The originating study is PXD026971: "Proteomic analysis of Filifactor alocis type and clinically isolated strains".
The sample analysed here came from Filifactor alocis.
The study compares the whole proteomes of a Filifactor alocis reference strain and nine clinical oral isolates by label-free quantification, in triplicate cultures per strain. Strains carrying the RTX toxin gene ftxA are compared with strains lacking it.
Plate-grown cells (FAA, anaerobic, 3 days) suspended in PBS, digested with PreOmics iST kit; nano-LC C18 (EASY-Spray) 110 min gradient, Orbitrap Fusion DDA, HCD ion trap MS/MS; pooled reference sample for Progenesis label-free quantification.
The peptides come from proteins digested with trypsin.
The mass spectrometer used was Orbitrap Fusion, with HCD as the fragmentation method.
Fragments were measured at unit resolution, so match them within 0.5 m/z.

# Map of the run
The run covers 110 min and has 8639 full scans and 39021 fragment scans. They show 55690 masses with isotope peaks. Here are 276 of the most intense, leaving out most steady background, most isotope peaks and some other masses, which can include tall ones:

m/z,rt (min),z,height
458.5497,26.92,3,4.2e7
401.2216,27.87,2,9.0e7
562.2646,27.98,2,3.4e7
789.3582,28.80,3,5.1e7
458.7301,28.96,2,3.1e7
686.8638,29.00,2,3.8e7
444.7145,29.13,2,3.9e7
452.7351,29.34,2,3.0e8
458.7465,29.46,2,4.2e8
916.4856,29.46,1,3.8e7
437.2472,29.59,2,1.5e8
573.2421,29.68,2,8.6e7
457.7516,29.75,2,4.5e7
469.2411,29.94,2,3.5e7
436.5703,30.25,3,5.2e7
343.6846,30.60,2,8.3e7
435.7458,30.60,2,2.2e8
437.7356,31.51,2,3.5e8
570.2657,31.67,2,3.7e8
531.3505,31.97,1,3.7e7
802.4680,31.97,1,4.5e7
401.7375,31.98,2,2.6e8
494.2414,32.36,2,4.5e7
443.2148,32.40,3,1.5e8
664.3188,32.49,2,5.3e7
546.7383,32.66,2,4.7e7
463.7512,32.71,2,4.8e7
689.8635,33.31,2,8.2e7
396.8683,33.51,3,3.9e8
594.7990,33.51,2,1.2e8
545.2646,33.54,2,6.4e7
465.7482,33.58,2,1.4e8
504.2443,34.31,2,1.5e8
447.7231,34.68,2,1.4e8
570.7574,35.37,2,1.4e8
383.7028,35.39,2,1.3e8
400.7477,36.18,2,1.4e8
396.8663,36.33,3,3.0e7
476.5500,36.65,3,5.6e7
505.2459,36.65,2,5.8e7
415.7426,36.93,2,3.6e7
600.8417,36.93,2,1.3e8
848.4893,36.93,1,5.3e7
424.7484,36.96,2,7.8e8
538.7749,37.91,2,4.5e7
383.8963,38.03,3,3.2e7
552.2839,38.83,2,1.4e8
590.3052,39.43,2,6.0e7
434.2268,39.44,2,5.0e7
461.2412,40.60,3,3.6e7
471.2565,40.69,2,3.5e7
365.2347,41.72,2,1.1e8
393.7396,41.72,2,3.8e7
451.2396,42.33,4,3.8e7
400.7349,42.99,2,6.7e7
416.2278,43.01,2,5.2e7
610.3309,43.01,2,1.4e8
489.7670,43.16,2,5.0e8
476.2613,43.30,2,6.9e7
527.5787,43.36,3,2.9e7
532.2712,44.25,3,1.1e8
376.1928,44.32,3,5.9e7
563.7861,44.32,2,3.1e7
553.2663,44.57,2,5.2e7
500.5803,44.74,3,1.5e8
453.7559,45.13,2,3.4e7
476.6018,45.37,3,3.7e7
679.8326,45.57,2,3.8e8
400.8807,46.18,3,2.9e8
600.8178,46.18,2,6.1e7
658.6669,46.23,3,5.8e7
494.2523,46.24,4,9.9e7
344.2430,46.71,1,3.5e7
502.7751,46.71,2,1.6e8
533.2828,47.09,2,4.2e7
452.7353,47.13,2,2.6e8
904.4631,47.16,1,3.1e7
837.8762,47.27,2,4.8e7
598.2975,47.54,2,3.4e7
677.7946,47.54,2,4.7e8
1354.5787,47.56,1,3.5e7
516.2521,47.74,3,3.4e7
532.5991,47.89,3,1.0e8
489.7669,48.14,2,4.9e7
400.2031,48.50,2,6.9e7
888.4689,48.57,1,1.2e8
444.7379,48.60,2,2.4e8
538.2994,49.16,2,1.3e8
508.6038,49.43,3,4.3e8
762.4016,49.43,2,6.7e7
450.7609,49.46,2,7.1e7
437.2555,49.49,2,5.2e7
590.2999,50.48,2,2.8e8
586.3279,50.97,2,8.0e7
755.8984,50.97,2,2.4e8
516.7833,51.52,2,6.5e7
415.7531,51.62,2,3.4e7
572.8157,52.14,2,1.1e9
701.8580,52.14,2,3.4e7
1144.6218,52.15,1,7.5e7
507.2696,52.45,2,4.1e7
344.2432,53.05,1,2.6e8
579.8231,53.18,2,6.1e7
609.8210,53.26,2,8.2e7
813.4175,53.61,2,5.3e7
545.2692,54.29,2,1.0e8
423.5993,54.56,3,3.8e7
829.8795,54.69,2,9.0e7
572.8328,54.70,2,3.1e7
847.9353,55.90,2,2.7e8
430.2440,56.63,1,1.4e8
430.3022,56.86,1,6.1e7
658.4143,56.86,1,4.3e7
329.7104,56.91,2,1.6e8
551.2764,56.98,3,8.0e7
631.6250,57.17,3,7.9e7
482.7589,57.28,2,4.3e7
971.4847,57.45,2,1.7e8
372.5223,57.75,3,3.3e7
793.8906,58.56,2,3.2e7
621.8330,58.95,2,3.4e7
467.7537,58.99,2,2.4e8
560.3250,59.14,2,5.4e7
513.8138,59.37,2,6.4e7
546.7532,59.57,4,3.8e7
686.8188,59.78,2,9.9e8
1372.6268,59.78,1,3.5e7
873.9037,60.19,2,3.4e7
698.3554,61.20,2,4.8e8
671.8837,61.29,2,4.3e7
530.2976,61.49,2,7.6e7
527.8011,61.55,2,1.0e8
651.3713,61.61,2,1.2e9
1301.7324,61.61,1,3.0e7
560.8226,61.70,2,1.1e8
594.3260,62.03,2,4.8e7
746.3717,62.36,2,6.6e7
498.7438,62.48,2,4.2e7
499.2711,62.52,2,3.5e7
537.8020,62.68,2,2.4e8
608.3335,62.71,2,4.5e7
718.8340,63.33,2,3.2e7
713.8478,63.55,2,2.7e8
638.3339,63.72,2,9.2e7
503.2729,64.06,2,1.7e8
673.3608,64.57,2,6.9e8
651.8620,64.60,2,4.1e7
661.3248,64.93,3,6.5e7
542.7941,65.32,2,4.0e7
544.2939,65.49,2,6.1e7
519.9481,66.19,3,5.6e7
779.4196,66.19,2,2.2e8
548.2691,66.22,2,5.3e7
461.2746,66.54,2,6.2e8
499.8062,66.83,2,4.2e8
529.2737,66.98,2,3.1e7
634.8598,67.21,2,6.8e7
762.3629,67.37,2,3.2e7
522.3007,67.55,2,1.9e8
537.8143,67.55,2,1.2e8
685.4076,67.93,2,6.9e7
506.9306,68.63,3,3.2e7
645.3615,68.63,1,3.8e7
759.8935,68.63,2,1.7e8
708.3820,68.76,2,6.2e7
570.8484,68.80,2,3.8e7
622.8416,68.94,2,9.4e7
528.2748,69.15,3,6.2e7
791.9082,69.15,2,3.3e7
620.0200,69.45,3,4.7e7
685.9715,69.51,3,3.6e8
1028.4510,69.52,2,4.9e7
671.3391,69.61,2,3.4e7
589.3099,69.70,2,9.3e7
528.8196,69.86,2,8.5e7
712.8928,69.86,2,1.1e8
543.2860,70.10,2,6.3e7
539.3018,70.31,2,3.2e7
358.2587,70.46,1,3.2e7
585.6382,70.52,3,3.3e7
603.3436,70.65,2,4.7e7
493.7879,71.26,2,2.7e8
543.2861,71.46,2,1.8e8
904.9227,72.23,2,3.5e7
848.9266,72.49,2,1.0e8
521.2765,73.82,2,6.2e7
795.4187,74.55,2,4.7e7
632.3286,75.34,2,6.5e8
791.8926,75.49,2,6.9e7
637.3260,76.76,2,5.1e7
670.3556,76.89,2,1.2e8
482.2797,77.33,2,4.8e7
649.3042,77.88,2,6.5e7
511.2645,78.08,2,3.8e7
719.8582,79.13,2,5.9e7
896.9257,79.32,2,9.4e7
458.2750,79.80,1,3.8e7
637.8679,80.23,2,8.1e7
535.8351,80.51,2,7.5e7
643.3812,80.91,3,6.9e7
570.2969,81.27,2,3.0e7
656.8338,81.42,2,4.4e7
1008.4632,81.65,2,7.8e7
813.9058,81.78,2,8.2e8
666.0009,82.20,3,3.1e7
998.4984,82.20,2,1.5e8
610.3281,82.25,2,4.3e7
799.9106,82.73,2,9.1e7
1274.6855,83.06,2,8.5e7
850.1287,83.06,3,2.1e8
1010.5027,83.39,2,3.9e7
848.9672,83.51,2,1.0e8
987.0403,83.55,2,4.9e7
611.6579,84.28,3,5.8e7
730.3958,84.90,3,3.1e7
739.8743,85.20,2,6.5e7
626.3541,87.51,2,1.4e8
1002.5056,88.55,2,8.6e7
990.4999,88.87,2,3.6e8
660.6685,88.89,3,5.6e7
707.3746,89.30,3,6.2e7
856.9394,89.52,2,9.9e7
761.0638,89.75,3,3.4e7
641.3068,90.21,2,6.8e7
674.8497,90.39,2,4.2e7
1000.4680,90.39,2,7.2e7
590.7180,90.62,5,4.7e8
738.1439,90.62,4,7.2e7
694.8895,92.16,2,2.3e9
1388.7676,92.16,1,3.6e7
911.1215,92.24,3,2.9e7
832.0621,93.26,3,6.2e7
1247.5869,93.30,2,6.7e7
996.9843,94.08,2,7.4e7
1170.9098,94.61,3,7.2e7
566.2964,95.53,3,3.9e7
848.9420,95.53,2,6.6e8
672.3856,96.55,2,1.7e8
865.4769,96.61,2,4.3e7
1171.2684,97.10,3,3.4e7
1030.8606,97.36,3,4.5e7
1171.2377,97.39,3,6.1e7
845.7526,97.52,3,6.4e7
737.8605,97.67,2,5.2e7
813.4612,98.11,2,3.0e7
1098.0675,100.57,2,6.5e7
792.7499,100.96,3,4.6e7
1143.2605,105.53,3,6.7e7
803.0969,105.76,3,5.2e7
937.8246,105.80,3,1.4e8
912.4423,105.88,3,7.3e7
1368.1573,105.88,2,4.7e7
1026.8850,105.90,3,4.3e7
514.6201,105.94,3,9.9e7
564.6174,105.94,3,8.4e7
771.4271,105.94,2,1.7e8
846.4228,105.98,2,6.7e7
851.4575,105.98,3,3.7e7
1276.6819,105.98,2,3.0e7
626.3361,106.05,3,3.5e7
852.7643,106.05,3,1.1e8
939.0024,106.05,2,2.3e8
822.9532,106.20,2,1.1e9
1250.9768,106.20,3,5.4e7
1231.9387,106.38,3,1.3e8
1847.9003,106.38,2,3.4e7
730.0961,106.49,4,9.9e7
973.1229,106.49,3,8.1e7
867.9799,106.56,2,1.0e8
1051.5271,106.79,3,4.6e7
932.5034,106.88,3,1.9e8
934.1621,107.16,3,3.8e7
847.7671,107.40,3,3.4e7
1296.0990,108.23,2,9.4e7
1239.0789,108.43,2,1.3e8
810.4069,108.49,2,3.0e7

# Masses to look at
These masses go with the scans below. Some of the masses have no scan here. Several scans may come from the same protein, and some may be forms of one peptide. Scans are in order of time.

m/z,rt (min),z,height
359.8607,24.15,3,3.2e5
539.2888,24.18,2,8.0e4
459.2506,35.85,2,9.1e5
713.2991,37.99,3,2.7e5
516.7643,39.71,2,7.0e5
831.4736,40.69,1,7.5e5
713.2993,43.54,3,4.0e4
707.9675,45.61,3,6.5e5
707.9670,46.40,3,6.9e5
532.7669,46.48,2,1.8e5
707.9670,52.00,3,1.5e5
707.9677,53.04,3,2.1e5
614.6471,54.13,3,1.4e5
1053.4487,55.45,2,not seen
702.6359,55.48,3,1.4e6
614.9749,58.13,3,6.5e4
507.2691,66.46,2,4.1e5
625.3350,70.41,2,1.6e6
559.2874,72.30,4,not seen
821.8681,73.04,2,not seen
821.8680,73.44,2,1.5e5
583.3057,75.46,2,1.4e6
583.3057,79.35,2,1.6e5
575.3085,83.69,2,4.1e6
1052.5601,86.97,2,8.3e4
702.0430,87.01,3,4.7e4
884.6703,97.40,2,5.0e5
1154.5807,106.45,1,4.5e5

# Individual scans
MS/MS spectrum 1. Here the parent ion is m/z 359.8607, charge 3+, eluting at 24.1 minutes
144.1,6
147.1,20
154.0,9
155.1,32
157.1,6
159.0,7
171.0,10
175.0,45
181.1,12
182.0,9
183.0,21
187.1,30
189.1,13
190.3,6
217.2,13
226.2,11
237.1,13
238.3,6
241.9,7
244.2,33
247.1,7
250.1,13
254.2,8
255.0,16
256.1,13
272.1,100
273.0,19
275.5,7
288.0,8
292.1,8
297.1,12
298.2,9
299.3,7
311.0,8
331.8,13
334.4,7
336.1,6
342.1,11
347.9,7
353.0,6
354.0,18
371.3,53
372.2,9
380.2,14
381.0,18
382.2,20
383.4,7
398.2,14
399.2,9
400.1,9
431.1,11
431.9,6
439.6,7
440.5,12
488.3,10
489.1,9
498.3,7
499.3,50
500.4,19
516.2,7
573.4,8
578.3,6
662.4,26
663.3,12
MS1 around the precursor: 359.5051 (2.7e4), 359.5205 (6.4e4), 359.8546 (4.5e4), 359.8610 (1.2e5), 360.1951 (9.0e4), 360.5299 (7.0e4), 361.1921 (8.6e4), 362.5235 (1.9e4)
Peak annotations: 175.0 = y1+ +R, 272.1 = y2+ +P, 371.3 = y3+ +V, 499.3 = y4+ +K, 250.1 = y4++, 662.4 = y5+ +Y, 331.8 = y5++, 382.2 = y6++ +T, 439.6 = y7++ +D, 157.1 = y1-H2O+, 254.2 = y2-H2O+, 183.0 = b2-NH3+, 372.2 = y3+ M+1, 500.4 = y4+ M+1, 663.3 = y5+ M+1
Candidate: QADTYKVPR - almost certain
Protein: Elongation factor G (fusA, D6GR12)

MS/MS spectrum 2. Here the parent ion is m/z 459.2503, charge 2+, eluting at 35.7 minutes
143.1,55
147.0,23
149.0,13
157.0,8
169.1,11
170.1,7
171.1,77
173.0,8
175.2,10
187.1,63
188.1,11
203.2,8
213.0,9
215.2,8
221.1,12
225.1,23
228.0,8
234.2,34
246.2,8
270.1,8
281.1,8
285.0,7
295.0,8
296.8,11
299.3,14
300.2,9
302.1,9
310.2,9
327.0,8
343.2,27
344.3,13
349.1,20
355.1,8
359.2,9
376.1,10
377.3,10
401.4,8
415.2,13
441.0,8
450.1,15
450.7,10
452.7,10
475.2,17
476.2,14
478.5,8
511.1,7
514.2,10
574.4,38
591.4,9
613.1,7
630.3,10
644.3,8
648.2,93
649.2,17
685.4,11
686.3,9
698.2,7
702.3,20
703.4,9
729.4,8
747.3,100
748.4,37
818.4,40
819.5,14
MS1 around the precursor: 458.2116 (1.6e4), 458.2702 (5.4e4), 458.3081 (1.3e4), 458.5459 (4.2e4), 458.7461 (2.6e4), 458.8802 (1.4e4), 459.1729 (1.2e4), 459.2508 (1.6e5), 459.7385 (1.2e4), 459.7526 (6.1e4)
Peak annotations: 147.0 = y1+ +K, 234.2 = y2+ +S, 349.1 = y3+ +D, 591.4 = y5+ +LE, 648.2 = y6+ +G, 747.3 = y7+ +V, 818.4 = y8+ +A, 171.1 = b2+ +VA, 270.1 = b3+ +V, 327.0 = b4+ +G, 729.4 = y7-H2O+, 143.1 = a2+, 450.1 = precursor-H2O++, 649.2 = y6+ M+1, 748.4 = y7+ M+1, 819.5 = y8+ M+1
Candidate: VAVGLEDSK - almost certain
Protein: homocysteine desulfhydrase (HMPREF0389_00696, D6GPS3)

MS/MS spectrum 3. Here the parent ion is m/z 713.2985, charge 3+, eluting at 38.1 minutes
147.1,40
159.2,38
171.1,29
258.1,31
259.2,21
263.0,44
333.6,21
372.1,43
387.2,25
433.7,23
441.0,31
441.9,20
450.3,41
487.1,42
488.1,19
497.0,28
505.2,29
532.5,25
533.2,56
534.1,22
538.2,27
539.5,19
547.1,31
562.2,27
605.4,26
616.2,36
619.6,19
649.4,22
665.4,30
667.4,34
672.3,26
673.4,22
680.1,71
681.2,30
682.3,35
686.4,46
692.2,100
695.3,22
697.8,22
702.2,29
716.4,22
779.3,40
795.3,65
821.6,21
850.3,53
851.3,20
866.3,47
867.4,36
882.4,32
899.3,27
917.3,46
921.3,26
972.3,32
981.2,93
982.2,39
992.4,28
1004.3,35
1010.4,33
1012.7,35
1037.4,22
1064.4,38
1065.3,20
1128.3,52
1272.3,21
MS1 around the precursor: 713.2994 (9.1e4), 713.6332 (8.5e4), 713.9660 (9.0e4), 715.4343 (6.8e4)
Peak annotations: 147.1 = y1+ +K, 533.2 = y4+ +EQE, 680.1 = y5+ +M[+15.9949], 866.3 = y6+ +W, 433.7 = y6++, 981.2 = y7+ +D, 1128.3 = y8+ +M[+15.9949], 672.3 = y10++ +SQ, 1012.7 = y17++, 171.1 = b2+ +LG, 538.2 = b5+ +ETH, 667.4 = b6+ +E, 795.3 = b8+ +GA, 882.4 = b9+ +S, 1010.4 = b10+ +Q, 1272.3 = b12+ +M[+15.9949]D, 387.2 = y3-NH3+, 992.4 = b10-H2O+, 159.2 = imm W, 534.1 = y4+ M+1, 681.2 = y5+ M+1, 982.2 = y7+ M+1
Candidate: LGETHEGASQM[+15.9949]DWM[+15.9949]EQEK - almost certain
Protein: Elongation factor G (fusA, D6GR12)

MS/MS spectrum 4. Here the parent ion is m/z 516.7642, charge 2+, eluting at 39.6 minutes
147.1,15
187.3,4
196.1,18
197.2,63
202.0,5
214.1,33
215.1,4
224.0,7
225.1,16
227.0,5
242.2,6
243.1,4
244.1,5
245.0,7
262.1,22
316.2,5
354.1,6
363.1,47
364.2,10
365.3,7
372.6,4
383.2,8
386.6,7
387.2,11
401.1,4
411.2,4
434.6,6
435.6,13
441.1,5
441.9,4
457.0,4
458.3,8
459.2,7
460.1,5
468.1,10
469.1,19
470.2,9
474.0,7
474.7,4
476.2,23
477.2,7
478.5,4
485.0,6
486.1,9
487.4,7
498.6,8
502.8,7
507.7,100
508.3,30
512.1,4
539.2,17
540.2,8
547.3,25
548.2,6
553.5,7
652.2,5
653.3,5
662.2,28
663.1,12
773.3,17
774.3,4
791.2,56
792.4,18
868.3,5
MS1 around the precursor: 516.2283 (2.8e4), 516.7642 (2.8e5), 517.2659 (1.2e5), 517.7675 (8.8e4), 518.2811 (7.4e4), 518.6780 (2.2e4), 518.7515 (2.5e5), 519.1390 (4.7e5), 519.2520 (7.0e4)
Peak annotations: 147.1 = y1+ +K, 262.1 = y2+ +D, 363.1 = y3+ +T, 476.2 = y4+ +I, 547.3 = y5+ +A, 662.2 = y6+ +D, 791.2 = y7+ +E, 242.2 = b2+ +QI, 486.1 = b4+ +ED, 244.1 = y2-H2O+, 245.0 = y2-NH3+, 773.3 = y7-H2O+, 387.2 = y7-H2O++, 224.0 = b2-H2O+, 225.1 = b2-NH3+, 354.1 = b3-NH3+, 468.1 = b4-H2O+, 469.1 = b4-NH3+, 539.2 = b5-H2O+, 652.2 = b6-H2O+, 868.3 = b8-H2O+, 214.1 = a2+, 507.7 = precursor-H2O++, 364.2 = y3+ M+1, 477.2 = y4+ M+1, 548.2 = y5+ M+1, 663.1 = y6+ M+1, 792.4 = y7+ M+1
Candidate: QIEDAITDK - almost certain
Protein: homocysteine desulfhydrase (HMPREF0389_00696, D6GPS3)

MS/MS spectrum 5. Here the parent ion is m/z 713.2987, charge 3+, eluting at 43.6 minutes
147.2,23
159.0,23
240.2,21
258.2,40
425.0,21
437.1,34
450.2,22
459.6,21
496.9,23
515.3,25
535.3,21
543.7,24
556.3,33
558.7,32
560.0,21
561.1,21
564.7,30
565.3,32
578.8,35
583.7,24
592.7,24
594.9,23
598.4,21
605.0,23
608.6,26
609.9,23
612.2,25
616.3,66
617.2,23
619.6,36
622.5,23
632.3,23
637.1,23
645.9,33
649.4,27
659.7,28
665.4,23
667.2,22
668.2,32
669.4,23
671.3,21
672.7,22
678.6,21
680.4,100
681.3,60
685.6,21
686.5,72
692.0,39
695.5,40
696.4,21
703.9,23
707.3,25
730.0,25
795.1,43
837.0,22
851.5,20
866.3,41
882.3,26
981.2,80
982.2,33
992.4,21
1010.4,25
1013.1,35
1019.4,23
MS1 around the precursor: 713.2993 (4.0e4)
The same precursor as scan 3, but 5 min later. The peaks in common include scan 3's b9+, b10+, y1+, y5+, y6+, y7+, y10++ and y17++.
Peak annotations: 147.2 = y1+ +K, 680.4 = y5+, 866.3 = y6+ +W, 981.2 = y7+ +D, 564.7 = y8++ +M[+15.9949], 672.7 = y10++ +SQ, 1013.1 = y17++, 667.2 = b6+, 795.1 = b8+ +GA, 882.3 = b9+ +S, 1010.4 = b10+ +Q, 637.1 = b12++ +M[+15.9949]D, 730.0 = b13++ +W, 992.4 = b10-H2O+, 159.0 = imm W, 982.2 = y7+ M+1
Candidate: LGETHEGASQM[+15.9949]DWM[+15.9949]EQEK - almost certain
Protein: Elongation factor G (fusA, D6GR12)

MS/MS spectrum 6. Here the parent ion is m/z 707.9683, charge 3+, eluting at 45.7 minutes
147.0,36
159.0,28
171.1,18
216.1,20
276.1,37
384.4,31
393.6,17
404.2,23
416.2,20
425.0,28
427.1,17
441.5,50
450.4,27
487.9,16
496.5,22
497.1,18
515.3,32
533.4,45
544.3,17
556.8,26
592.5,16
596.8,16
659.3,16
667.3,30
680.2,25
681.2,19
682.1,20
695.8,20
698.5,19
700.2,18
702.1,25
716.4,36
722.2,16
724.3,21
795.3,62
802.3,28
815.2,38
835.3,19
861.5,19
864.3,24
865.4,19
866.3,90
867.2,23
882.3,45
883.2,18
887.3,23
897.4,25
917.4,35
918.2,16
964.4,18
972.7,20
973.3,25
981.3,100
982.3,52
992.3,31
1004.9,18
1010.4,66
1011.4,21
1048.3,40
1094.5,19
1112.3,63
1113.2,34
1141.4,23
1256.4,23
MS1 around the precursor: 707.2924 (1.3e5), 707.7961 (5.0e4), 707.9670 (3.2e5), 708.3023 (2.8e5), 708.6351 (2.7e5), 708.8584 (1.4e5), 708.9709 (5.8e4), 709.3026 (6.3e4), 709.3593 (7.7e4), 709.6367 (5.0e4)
Relative to scan 3, the neutral mass is about 15.99 Da lighter. The peaks in common include scan 3's b6+, b9+, b10+, y1+, y4+, y5+, y6+ and y7+. Shifted by that mass, divided by the ion's charge: scan 3's b12+ to 1256.4, y8+ to 1112.3, y17++ to 1004.9.
Peak annotations: 147.0 = y1+ +K, 276.1 = y2+ +E, 404.2 = y3+ +Q, 533.4 = y4+ +E, 680.2 = y5+ +M[+15.9949], 866.3 = y6+ +W, 981.3 = y7+ +D, 1112.3 = y8+ +M, 556.8 = y8++, 700.2 = y11++ +ASQ, 861.5 = y14++ +HEG, 1004.9 = y17++ +GET, 171.1 = b2+ +LG, 667.3 = b6+, 724.3 = b7+ +G, 882.3 = b9+ +AS, 441.5 = b9++, 1010.4 = b10+ +Q, 1141.4 = b11+ +M, 1256.4 = b12+ +D, 722.2 = b13++ +W, 964.4 = y7-NH3+, 1094.5 = y8-H2O+, 864.3 = b9-H2O+, 795.3 = b8+ or b14++, 702.1 = precursor-H2O+++, 159.0 = imm W, 867.2 = y6+ M+1, 883.2 = b9+ M+1, 982.3 = y7+ M+1, 1011.4 = b10+ M+1, 1113.2 = y8+ M+1
Candidate: LGETHEGASQMDWM[+15.9949]EQEK - almost certain
Protein: Elongation factor G (fusA, D6GR12)

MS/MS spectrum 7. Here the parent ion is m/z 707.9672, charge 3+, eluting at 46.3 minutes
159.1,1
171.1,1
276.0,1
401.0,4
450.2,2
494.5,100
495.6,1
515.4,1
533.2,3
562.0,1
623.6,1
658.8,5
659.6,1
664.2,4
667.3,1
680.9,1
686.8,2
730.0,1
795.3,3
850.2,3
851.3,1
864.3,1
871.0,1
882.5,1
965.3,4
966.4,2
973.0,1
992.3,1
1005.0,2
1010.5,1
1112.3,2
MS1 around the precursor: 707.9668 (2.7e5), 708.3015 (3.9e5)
Compared with scan 3, this peptide measures about 15.99 Da lighter. Recurring here: that scan's y4+. Moved by the same mass, divided by the ion's charge: that scan's y6+ to 850.2, y7+ to 965.3, y17++ to 1005.0.
Peak annotations: 533.2 = y4+, 850.2 = y6+ +WM, 965.3 = y7+ +D, 1005.0 = y17++, 401.0 = b4+, 851.3 = y6+ M+1, 966.4 = y7+ M+1
Candidate: LGETHEGASQM[+15.9949]DWMEQEK - highly likely
Protein: Elongation factor G (fusA, D6GR12)

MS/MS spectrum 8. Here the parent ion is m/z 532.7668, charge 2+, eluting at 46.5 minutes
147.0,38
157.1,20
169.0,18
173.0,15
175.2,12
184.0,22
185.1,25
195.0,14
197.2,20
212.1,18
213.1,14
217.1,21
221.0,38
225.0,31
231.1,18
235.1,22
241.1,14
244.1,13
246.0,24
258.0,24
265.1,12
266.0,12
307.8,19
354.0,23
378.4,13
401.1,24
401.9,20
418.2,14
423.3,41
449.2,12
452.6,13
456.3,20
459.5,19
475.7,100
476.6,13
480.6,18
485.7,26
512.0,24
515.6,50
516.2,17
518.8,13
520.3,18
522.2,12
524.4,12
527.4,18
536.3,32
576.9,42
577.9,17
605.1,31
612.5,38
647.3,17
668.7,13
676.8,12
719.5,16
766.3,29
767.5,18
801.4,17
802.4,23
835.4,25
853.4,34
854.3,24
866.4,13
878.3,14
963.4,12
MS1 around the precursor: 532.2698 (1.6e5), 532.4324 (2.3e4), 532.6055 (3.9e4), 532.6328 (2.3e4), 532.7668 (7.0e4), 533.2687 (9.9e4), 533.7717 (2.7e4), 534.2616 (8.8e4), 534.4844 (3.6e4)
Peak annotations: 147.0 = y1+ +K, 423.3 = y3+ +FE, 536.3 = y4+ +L, 766.3 = y6+ +TE, 853.4 = y7+ +S, 475.7 = y8++ +P, 212.1 = b2+ +NP, 647.3 = y5-H2O+, 835.4 = y7-H2O+, 195.0 = b2-NH3+, 184.0 = a2+, 854.3 = y7+ M+1
Candidate: NPSTELFEK - highly likely
Protein: homocysteine desulfhydrase (HMPREF0389_00696, D6GPS3)

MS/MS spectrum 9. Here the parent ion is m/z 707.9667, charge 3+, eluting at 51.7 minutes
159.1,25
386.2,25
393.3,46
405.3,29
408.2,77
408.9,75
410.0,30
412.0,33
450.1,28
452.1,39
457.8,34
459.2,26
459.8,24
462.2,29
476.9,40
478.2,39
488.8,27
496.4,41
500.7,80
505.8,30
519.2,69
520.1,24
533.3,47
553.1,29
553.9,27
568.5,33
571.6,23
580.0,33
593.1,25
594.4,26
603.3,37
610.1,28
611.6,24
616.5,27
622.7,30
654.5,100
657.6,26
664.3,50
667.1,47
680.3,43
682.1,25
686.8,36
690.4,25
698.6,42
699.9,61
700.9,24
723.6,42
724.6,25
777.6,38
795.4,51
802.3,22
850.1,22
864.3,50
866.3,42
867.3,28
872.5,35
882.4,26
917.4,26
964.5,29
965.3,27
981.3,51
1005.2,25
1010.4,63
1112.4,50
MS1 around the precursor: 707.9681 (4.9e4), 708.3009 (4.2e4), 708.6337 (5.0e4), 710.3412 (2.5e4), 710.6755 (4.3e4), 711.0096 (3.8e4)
Same precursor as scan 6, but 6 min later. The peaks in common include scan 6's b10+, y4+, y5+, y6+, y7+, y8+, y11++ and y17++.
Peak annotations: 533.3 = y4+, 680.3 = y5+ +M[+15.9949], 866.3 = y6+ +W, 981.3 = y7+ +D, 1112.4 = y8+ +M, 664.3 = y10++ +SQ, 699.9 = y11++ +A, 1005.2 = y17++, 667.1 = b6+, 882.4 = b9+ +GAS, 1010.4 = b10+ +Q, 505.8 = b10++, 571.6 = b11++ +M, 795.4 = b14++ or b8+, 159.1 = imm W, 867.3 = y6+ M+1
Candidate: LGETHEGASQMDWM[+15.9949]EQEK - almost certain
Protein: Elongation factor G (fusA, D6GR12)

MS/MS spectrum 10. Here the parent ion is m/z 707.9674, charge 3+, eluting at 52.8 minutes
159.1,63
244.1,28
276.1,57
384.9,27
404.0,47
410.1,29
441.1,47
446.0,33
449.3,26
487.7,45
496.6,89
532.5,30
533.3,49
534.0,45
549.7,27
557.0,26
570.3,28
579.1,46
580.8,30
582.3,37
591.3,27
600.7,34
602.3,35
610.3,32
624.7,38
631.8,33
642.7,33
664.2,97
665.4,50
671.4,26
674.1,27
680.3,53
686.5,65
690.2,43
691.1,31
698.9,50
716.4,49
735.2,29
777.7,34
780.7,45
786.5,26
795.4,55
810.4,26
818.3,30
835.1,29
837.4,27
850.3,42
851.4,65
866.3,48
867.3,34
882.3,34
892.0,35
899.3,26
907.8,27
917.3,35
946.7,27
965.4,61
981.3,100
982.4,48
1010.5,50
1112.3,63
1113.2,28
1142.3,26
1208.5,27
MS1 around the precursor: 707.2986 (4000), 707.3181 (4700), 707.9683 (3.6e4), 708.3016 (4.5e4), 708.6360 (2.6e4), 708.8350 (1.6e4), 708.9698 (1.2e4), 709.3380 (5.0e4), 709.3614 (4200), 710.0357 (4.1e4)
The same precursor as scan 9. Shared peaks include that scan's b9+, b10+, y4+, y5+, y6+, y7+, y8+ and y10++.
Peak annotations: 276.1 = y2+ +EK, 404.0 = y3+ +Q, 533.3 = y4+ +E, 680.3 = y5+ +M[+15.9949], 866.3 = y6+ +W, 981.3 = y7+ +D, 1112.3 = y8+ +M, 557.0 = y8++, 664.2 = y10++ +SQ, 882.3 = b9+, 1010.5 = b10+ +Q, 786.5 = b14-H2O++, 795.4 = b8+ or b14++, 159.1 = imm W, 867.3 = y6+ M+1, 982.4 = y7+ M+1, 1113.2 = y8+ M+1
Candidate: LGETHEGASQMDWM[+15.9949]EQEK - more likely than not / LGETHEGASQM[+15.9949]DWMEQEK - less likely
These differ only in where the modification sits.
Protein: Elongation factor G (fusA, D6GR12)

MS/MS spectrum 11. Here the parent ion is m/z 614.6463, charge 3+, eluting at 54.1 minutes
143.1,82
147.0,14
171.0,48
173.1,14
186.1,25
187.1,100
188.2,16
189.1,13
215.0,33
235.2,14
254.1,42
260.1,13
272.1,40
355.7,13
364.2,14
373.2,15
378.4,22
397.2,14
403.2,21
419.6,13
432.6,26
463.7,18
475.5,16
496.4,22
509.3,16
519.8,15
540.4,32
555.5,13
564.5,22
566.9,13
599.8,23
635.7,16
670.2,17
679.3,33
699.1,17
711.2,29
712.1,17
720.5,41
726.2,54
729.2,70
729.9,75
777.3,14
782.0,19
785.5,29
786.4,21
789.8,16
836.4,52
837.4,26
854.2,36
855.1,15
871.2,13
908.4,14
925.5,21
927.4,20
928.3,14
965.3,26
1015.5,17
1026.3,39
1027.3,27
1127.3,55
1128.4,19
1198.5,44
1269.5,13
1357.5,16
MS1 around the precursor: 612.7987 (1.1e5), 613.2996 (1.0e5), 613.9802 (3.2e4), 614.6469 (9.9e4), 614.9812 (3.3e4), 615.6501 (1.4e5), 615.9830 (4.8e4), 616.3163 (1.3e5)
Peak annotations: 540.4 = y4+, 726.2 = y5+ +W, 854.2 = y6+ +Q, 925.5 = y7+ +A, 1026.3 = y8+ +T, 1127.3 = y9+ +T, 564.5 = y9++, 1198.5 = y10+ +A, 599.8 = y10++, 1269.5 = y11+ +A, 635.7 = y11++, 679.3 = y12++ +S, 729.2 = y13++ +T, 836.4 = y15++ +TI, 171.0 = b2+ +GI, 272.1 = b3+ +T, 254.1 = b3-H2O+, 143.1 = a2+, 855.1 = y6+ M+1, 1027.3 = y8+ M+1, 1128.4 = y9+ M+1
Candidate: GITITSAATTAQWNNHR - almost certain
Protein: Elongation factor G (fusA, D6GR12)

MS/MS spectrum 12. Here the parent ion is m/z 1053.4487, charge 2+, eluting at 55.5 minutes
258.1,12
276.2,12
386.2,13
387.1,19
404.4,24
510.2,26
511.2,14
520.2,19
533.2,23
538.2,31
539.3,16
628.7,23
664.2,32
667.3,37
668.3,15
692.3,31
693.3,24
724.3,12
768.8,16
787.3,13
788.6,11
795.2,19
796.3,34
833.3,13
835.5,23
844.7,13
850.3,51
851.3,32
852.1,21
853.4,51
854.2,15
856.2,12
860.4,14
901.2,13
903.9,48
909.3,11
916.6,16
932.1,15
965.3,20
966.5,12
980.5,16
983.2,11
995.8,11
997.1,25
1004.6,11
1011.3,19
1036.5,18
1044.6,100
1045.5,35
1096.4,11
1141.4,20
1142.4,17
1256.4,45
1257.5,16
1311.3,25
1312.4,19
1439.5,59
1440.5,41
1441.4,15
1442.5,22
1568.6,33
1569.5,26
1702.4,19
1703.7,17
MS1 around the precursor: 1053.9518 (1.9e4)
Relative to scan 9, the neutral mass is about 16.00 Da lighter. Shared peaks include scan 9's b6+ and y4+. Shifted by that mass, divided by the ion's charge: scan 9's y5+ to 664.2, y6+ to 850.3, y7+ to 965.3, y8+ to 1096.4, y17++ to 997.1.
Peak annotations: 276.2 = y2+ +EK, 533.2 = y4+ +EQ, 664.2 = y5+ +M, 850.3 = y6+ +W, 965.3 = y7+ +D, 1096.4 = y8+ +M, 1439.5 = y12+, 1568.6 = y13+ +E, 853.4 = y14++ +H, 903.9 = y15++ +T, 997.1 = y17++ +GE, 538.2 = b5+, 667.3 = b6+ +E, 724.3 = b7+ +G, 795.2 = b8+ +A, 1141.4 = b11+ +SQM, 1256.4 = b12+ +D, 628.7 = b12++, 1442.5 = b13+ +W, 787.3 = b14++ +M, 980.5 = b17++ +EQE, 258.1 = y2-H2O+, 386.2 = y3-H2O+, 387.1 = y3-NH3+, 833.3 = y6-NH3+, 520.2 = b5-H2O+, 510.2 = a5+, 1044.6 = precursor-H2O++, 668.3 = b6+ M+1, 851.3 = y6+ M+1, 966.5 = y7+ M+1, 1142.4 = b11+ M+1, 1257.5 = b12+ M+1, 1440.5 = y12+ M+1, 1569.5 = y13+ M+1
Candidate: LGETHEGASQMDWMEQEK - almost certain
Protein: Elongation factor G (fusA, D6GR12)

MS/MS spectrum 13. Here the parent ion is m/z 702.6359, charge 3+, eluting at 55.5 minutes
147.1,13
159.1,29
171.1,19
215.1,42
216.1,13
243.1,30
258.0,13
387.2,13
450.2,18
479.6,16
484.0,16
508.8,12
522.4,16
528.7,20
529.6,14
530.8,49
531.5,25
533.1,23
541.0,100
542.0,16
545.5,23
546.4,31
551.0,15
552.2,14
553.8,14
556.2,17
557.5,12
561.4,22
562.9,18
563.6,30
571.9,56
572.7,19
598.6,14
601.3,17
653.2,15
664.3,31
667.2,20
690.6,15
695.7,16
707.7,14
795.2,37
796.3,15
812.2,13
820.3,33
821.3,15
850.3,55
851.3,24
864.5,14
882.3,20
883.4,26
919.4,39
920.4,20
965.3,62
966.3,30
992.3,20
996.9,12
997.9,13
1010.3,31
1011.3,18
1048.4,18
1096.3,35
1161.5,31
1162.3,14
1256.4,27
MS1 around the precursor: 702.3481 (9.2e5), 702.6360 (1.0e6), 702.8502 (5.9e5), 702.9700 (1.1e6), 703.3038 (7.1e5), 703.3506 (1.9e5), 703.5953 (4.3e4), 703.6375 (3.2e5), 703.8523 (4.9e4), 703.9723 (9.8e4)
Same neutral mass as scan 12, in a different charge state and at about the same time. The peaks in common include scan 12's b8+, b12+, y4+, y5+, y6+, y7+, y8+ and y17++.
Peak annotations: 147.1 = y1+ +K, 533.1 = y4+ +EQE, 664.3 = y5+ +M, 850.3 = y6+ +W, 965.3 = y7+ +D, 1096.3 = y8+ +M, 996.9 = y17++, 171.1 = b2+ +LG, 667.2 = b6+, 795.2 = b8+ +GA, 882.3 = b9+ +S, 1010.3 = b10+ +Q, 1256.4 = b12+ +MD, 258.0 = y2-H2O+, 992.3 = b10-H2O+, 159.1 = imm W, 796.3 = b8+ M+1, 851.3 = y6+ M+1, 966.3 = y7+ M+1, 1011.3 = b10+ M+1
Candidate: LGETHEGASQMDWMEQEK - almost certain
Protein: Elongation factor G (fusA, D6GR12)

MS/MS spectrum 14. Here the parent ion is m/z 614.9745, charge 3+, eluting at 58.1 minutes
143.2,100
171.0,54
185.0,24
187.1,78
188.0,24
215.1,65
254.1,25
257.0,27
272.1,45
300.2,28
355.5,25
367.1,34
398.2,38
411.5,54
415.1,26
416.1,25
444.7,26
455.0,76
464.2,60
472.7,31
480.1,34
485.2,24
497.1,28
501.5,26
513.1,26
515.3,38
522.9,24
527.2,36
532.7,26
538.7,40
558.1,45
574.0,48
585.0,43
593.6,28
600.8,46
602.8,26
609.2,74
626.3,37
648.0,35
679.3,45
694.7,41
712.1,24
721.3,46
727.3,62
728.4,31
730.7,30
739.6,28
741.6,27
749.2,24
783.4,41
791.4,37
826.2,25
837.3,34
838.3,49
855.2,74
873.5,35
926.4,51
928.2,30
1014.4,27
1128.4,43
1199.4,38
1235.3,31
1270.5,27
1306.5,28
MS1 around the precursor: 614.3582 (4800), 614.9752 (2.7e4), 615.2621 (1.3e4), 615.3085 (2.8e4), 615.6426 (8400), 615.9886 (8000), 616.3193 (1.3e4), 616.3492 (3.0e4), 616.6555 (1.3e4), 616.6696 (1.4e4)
Against scan 11, the neutral mass is about 0.98 Da heavier. Recurring here: scan 11's b2+, b3+ and y12++.
Peak annotations: 727.3 = y5+, 855.2 = y6+ +Q, 926.4 = y7+ +A, 1128.4 = y9+ +TT, 1199.4 = y10+ +A, 600.8 = y10++, 1270.5 = y11+ +A, 679.3 = y12++ +S, 171.0 = b2+ +GI, 272.1 = b3+ +T, 254.1 = b3-H2O+, 367.1 = b4-H2O+, 626.3 = b7-H2O+, 826.2 = b16-H2O++ or b16-NH3++, 837.3 = y6-H2O+ or y15++, 609.2 = precursor-H2O+++, 728.4 = y5+ M+1
Candidate: GITITSAATTAQWN[+0.9840]NHR - more likely than not / GITITSAATTAQWNN[+0.9840]HR - less likely
These differ only in where the modification sits.
Protein: Elongation factor G (fusA, D6GR12)

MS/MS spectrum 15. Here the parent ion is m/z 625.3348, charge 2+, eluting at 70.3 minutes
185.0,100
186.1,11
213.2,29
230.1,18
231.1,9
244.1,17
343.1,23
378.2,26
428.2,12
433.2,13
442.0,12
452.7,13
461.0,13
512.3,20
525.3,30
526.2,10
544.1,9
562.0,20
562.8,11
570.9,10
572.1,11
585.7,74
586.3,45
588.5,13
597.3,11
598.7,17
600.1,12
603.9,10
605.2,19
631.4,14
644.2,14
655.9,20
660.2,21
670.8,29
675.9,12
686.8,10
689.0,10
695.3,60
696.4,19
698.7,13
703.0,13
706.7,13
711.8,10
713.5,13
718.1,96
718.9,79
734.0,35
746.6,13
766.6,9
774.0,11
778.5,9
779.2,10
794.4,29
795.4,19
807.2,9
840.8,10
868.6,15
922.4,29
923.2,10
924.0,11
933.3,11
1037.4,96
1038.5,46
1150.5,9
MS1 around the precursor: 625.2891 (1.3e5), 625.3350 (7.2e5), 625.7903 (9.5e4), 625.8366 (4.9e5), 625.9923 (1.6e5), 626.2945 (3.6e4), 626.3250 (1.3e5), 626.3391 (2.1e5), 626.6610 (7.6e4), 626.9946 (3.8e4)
Peak annotations: 378.2 = y3+ +C[+57.0215]AK, 525.3 = y4+ +F, 695.3 = y6+ +AV, 794.4 = y7+ +V, 433.2 = y8++ +A, 922.4 = y9+ +G, 1037.4 = y10+ +D, 1150.5 = y11+ +L, 213.2 = b2+ +VL, 185.0 = a2+, 428.2 = a5+, 526.2 = y4+ M+1, 696.4 = y6+ M+1, 795.4 = y7+ M+1, 923.2 = y9+ M+1, 1038.5 = y10+ M+1
Candidate: VLDGAVAVFC[+57.0215]AK - almost certain
Protein: Elongation factor G (fusA, D6GR12)

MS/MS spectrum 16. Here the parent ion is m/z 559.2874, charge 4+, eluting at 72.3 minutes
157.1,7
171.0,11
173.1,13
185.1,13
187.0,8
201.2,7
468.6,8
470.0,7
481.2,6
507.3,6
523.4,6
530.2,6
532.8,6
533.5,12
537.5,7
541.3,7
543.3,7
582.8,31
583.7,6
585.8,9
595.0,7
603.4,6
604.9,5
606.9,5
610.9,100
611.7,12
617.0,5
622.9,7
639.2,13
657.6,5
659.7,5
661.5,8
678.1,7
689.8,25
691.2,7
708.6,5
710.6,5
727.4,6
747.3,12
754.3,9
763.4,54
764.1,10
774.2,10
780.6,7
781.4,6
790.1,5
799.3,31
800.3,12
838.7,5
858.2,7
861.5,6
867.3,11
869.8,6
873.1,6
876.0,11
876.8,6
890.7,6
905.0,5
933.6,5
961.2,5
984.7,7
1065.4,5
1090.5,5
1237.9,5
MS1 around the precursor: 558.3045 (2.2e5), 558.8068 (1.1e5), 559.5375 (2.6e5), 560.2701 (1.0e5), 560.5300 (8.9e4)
Peak annotations: 799.3 = y7+, 468.6 = y8++ +H, 1065.4 = y9+ +E, 533.5 = y9++, 582.8 = y10++ +V, 639.2 = y11++ +L, 689.8 = y12++ +T, 754.3 = y13++ +E, 790.1 = y14++ +A, 876.0 = y16++ +GD, 185.1 = b2+ +LA, 541.3 = b6+, 727.4 = b8+ +DA, 585.8 = b12++, 867.3 = y16-H2O++ or y16-NH3++, 800.3 = y7+ M+1
Candidate: LAVSLGDAETLVEHPASMTHR - almost certain
Protein: homocysteine desulfhydrase (HMPREF0389_00696, D6GPS3)

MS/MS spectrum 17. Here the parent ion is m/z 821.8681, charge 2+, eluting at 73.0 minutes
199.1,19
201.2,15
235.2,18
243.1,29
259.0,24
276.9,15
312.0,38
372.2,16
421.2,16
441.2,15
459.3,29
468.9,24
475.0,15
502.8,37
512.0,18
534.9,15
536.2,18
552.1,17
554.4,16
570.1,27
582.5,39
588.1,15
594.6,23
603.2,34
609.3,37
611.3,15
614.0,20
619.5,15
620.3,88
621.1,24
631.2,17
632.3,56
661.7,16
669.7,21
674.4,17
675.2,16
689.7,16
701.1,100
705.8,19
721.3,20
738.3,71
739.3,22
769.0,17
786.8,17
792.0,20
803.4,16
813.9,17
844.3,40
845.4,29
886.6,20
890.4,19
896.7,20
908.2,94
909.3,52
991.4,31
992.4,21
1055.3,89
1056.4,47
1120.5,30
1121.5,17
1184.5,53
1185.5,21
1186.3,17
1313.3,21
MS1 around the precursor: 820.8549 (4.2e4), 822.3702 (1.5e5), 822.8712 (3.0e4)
Peak annotations: 421.2 = y3+ +M[+15.9949]VR, 536.2 = y4+ +D, 738.3 = y6+ +SD, 908.2 = y8+ +GL, 1055.3 = y9+ +F, 1184.5 = y10+ +E, 1313.3 = y11+ +E, 459.3 = b4+, 588.1 = b5+ +E, 721.3 = y6-NH3+, 890.4 = y8-H2O+, 199.1 = b2-H2O+, 312.0 = b3-H2O+, 441.2 = b4-H2O+, 570.1 = b5-H2O+, 739.3 = y6+ M+1, 909.3 = y8+ M+1, 1056.4 = y9+ M+1, 1185.5 = y10+ M+1
Candidate: ESLEEFGLSDDM[+15.9949]VR - almost certain
Protein: homocysteine desulfhydrase (HMPREF0389_00696, D6GPS3)

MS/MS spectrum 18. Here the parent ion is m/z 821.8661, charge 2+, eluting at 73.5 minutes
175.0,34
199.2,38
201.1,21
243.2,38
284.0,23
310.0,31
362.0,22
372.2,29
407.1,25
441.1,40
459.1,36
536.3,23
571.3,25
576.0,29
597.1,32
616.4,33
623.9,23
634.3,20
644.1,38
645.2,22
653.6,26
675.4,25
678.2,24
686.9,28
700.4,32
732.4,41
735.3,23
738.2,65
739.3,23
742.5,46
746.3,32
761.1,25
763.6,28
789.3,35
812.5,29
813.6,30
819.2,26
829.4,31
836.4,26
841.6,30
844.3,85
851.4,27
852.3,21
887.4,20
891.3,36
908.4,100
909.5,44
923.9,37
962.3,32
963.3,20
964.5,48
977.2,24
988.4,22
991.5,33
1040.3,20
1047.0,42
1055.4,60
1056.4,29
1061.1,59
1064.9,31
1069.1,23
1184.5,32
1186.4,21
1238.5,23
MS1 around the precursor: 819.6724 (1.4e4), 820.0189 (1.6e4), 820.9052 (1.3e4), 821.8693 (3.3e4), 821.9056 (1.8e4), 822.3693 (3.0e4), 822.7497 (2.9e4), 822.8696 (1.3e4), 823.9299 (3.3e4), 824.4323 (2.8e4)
The same precursor as scan 17 and at about the same time. Recurring here: scan 17's b4+, y4+, y6+, y8+, y9+ and y10+.
Peak annotations: 175.0 = y1+ +R, 536.3 = y4+ +DM[+15.9949]V, 738.2 = y6+ +SD, 851.4 = y7+ +L, 908.4 = y8+ +G, 1055.4 = y9+ +F, 1184.5 = y10+ +E, 459.1 = b4+, 735.3 = b6+ +EF, 634.3 = y5-NH3+, 441.1 = b4-H2O+, 887.4 = b8-H2O+, 739.3 = y6+ M+1, 909.5 = y8+ M+1, 1056.4 = y9+ M+1
Candidate: ESLEEFGLSDDM[+15.9949]VR - almost certain
Protein: homocysteine desulfhydrase (HMPREF0389_00696, D6GPS3)

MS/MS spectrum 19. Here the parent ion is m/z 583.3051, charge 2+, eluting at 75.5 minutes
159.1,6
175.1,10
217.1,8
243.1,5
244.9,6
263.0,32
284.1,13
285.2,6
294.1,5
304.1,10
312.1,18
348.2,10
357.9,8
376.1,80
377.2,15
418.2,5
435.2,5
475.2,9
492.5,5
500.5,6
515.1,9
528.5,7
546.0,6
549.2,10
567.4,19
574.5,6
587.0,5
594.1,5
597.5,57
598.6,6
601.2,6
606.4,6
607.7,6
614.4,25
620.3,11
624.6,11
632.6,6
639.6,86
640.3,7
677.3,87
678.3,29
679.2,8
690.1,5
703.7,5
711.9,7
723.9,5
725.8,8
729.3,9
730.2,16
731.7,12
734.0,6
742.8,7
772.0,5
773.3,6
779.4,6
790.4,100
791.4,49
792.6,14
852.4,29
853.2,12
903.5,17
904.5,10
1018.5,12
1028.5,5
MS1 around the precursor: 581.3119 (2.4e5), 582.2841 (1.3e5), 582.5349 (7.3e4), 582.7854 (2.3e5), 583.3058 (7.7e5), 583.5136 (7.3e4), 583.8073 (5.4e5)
Peak annotations: 175.1 = y1+ +R, 435.2 = y3+ +FL, 549.2 = y4+ +N, 620.3 = y5+ +A, 677.3 = y6+ +G, 790.4 = y7+ +I, 903.5 = y8+ +I, 1018.5 = y9+ +D, 263.0 = b2+ +M[+15.9949]D, 376.1 = b3+ +I, 418.2 = y3-NH3+, 244.9 = b2-H2O+, 348.2 = a3+, 377.2 = b3+ M+1, 678.3 = y6+ M+1, 791.4 = y7+ M+1, 904.5 = y8+ M+1
Candidate: M[+15.9949]DIIGANFLR - almost certain
Protein: Elongation factor G (fusA, D6GR12)

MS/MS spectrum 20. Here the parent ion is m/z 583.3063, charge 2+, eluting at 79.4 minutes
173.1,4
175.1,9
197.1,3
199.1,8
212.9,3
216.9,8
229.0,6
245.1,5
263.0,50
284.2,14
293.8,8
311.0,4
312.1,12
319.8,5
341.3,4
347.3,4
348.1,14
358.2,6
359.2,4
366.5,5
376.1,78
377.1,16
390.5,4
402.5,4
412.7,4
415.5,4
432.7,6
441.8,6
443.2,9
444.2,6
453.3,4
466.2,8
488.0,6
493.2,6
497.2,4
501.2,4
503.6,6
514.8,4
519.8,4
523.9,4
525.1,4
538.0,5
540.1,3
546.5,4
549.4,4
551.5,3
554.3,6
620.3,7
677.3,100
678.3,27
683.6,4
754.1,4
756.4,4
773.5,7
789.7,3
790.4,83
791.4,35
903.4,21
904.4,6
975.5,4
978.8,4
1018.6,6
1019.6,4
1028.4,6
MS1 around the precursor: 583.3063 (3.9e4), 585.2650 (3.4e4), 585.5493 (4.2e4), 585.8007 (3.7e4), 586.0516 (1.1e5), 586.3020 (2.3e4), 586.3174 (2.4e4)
The same precursor as scan 19, but 4 min later. The peaks in common include scan 19's b3+, y1+, y4+, y5+, y6+, y7+, y8+ and y9+.
Peak annotations: 175.1 = y1+ +R, 549.4 = y4+ +NFL, 620.3 = y5+ +A, 677.3 = y6+ +G, 790.4 = y7+ +I, 903.4 = y8+ +I, 1018.6 = y9+ +D, 263.0 = b2+ +M[+15.9949]D, 376.1 = b3+ +I, 358.2 = b3-H2O+, 348.1 = a3+, 377.1 = b3+ M+1, 678.3 = y6+ M+1, 791.4 = y7+ M+1, 904.4 = y8+ M+1, 1019.6 = y9+ M+1
Candidate: M[+15.9949]DIIGANFLR - almost certain
Protein: Elongation factor G (fusA, D6GR12)

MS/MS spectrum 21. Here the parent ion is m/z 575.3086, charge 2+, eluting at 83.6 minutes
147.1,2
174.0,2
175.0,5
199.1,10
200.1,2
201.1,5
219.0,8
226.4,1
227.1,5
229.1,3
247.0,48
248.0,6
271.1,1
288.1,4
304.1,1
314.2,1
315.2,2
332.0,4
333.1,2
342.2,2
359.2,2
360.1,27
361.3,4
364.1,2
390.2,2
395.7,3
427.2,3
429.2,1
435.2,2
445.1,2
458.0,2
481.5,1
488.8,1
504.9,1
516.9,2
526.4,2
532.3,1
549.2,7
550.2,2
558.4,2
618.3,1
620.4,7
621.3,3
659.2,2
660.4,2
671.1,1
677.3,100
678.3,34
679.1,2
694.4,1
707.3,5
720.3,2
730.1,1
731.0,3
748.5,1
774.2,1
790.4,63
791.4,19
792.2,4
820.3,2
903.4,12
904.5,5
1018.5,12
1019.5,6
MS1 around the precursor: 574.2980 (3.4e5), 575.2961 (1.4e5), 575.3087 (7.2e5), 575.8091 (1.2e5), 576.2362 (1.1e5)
Compared with scan 19, this peptide measures about 15.99 Da lighter. Shared peaks include that scan's y1+, y3+, y4+, y5+, y6+, y7+, y8+ and y9+. Moved by the same mass: that scan's b2+ to 247.0, b3+ to 360.1.
Peak annotations: 175.0 = y1+ +R, 288.1 = y2+ +L, 435.2 = y3+ +F, 549.2 = y4+ +N, 620.4 = y5+ +A, 677.3 = y6+ +G, 790.4 = y7+ +I, 395.7 = y7++, 903.4 = y8+ +I, 1018.5 = y9+ +D, 247.0 = b2+ +MD, 360.1 = b3+ +I, 660.4 = y6-NH3+, 229.1 = b2-H2O+, 219.0 = a2+, 332.0 = a3+, 361.3 = b3+ M+1, 550.2 = y4+ M+1, 621.3 = y5+ M+1, 678.3 = y6+ M+1, 791.4 = y7+ M+1, 904.5 = y8+ M+1, 1019.5 = y9+ M+1
Candidate: MDIIGANFLR - almost certain
Protein: Elongation factor G (fusA, D6GR12)

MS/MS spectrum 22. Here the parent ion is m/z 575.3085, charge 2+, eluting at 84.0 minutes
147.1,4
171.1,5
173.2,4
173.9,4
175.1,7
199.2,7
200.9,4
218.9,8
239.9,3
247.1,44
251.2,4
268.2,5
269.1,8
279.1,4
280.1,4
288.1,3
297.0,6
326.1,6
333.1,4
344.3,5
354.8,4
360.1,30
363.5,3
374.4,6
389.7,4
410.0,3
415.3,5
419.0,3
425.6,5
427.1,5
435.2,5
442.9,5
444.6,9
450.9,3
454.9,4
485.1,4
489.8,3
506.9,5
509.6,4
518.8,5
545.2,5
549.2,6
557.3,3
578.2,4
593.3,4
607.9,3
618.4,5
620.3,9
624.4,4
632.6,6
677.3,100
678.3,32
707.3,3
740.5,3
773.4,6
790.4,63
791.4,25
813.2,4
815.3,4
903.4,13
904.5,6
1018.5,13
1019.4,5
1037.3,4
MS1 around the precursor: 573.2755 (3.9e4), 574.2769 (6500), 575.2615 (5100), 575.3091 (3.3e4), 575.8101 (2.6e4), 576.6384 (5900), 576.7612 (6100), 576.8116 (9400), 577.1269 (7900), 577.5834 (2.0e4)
Same precursor as scan 21 and at about the same time. Recurring here: scan 21's y2+, y3+, y4+, y5+, y6+, y7+, y8+ and y9+.
Peak annotations: 175.1 = y1+ +R, 288.1 = y2+ +L, 435.2 = y3+ +F, 549.2 = y4+ +N, 620.3 = y5+ +A, 677.3 = y6+ +G, 790.4 = y7+ +I, 903.4 = y8+ +I, 1018.5 = y9+ +D, 247.1 = b2+ +MD, 360.1 = b3+ +I, 773.4 = y7-NH3+, 678.3 = y6+ M+1, 791.4 = y7+ M+1, 904.5 = y8+ M+1, 1019.4 = y9+ M+1
Candidate: MDIIGANFLR - almost certain
Protein: Elongation factor G (fusA, D6GR12)

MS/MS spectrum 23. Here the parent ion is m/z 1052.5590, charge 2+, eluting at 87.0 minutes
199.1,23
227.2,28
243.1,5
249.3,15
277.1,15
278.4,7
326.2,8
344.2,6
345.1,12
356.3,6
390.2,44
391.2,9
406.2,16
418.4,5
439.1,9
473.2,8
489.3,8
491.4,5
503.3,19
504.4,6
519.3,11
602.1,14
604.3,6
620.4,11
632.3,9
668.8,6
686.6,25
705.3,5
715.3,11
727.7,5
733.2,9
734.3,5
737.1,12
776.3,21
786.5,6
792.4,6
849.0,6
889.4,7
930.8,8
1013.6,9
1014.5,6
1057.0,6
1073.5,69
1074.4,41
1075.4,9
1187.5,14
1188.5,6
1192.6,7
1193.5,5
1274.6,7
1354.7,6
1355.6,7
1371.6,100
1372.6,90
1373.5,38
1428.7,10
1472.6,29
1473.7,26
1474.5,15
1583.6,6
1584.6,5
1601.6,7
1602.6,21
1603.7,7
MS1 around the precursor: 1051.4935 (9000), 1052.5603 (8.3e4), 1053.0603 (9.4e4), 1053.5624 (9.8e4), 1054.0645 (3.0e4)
Peak annotations: 776.3 = y6+, 889.4 = y7+ +L, 1073.5 = y9+ +PS, 1187.5 = y10+ +N, 1274.6 = y11+ +S, 1371.6 = y12+ +P, 686.6 = y12++, 1472.6 = y13+ +T, 737.1 = y13++, 227.2 = b2+ +LI, 390.2 = b3+ +Y, 632.3 = b5+ +LE, 733.2 = b6+ +T, 1354.7 = y12-NH3+, 792.4 = y14-H2O++, 849.0 = y15-H2O++, 715.3 = b6-H2O+, 1013.6 = b9-H2O+, 199.1 = a2+, 604.3 = a5+, 705.3 = a6+, 503.3 = y4+ or b4+, 391.2 = b3+ M+1, 734.3 = b6+ M+1, 1074.4 = y9+ M+1, 1188.5 = y10+ M+1, 1372.6 = y12+ M+1, 1473.7 = y13+ M+1
Candidate: LIYLETPSNPSLC[+57.0215]ITNIR - almost certain
Protein: homocysteine desulfhydrase (HMPREF0389_00696, D6GPS3)

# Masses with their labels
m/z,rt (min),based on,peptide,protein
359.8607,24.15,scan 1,QADTYKVPR,fusA
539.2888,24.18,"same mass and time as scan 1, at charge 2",QADTYKVPR,fusA
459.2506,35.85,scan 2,VAVGLEDSK,homocysteine desulfhydrase (D6GPS3)
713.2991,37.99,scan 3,LGETHEGASQM[+15.9949]DWM[+15.9949]EQEK,fusA
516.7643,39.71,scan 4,QIEDAITDK,homocysteine desulfhydrase (D6GPS3)
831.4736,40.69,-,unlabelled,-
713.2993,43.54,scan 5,LGETHEGASQM[+15.9949]DWM[+15.9949]EQEK,fusA
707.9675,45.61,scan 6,LGETHEGASQMDWM[+15.9949]EQEK,fusA
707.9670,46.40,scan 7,LGETHEGASQM[+15.9949]DWMEQEK,fusA
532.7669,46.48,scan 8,NPSTELFEK,homocysteine desulfhydrase (D6GPS3)
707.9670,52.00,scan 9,LGETHEGASQMDWM[+15.9949]EQEK,fusA
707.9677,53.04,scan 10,LGETHEGASQMDWM[+15.9949]EQEK (site uncertain),fusA
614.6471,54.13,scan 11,GITITSAATTAQWNNHR,fusA
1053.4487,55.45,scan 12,LGETHEGASQMDWMEQEK,fusA
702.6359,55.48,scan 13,LGETHEGASQMDWMEQEK,fusA
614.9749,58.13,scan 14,GITITSAATTAQWN[+0.9840]NHR (site uncertain),fusA
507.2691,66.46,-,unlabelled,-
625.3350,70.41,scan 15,VLDGAVAVFC[+57.0215]AK,fusA
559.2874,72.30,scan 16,LAVSLGDAETLVEHPASMTHR,homocysteine desulfhydrase (D6GPS3)
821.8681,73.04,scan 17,ESLEEFGLSDDM[+15.9949]VR,homocysteine desulfhydrase (D6GPS3)
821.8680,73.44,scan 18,ESLEEFGLSDDM[+15.9949]VR,homocysteine desulfhydrase (D6GPS3)
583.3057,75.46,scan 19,M[+15.9949]DIIGANFLR,fusA
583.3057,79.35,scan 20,M[+15.9949]DIIGANFLR,fusA
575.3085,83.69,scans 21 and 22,MDIIGANFLR,fusA
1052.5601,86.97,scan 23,LIYLETPSNPSLC[+57.0215]ITNIR,homocysteine desulfhydrase (D6GPS3)
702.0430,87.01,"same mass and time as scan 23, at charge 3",LIYLETPSNPSLC[+57.0215]ITNIR,homocysteine desulfhydrase (D6GPS3)
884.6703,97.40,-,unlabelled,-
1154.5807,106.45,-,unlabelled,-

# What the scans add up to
- Scans 1, 3, 5, 6, 7, 9, 10, 11, 12, 13, 14, 15, 19, 20, 21 and 22: 5 peptides of Elongation factor G (fusA, D6GR12). These scans cover residues 40-57, 60-76, 98-109, 122-130 and 137-146 of its 690 residues.
- Scans 2, 4, 8, 16, 17, 18 and 23: 6 peptides of homocysteine desulfhydrase (HMPREF0389_00696, D6GPS3). These scans cover residues 67-75, 145-153, 156-173, 340-360 and 365-387 of its 400 residues.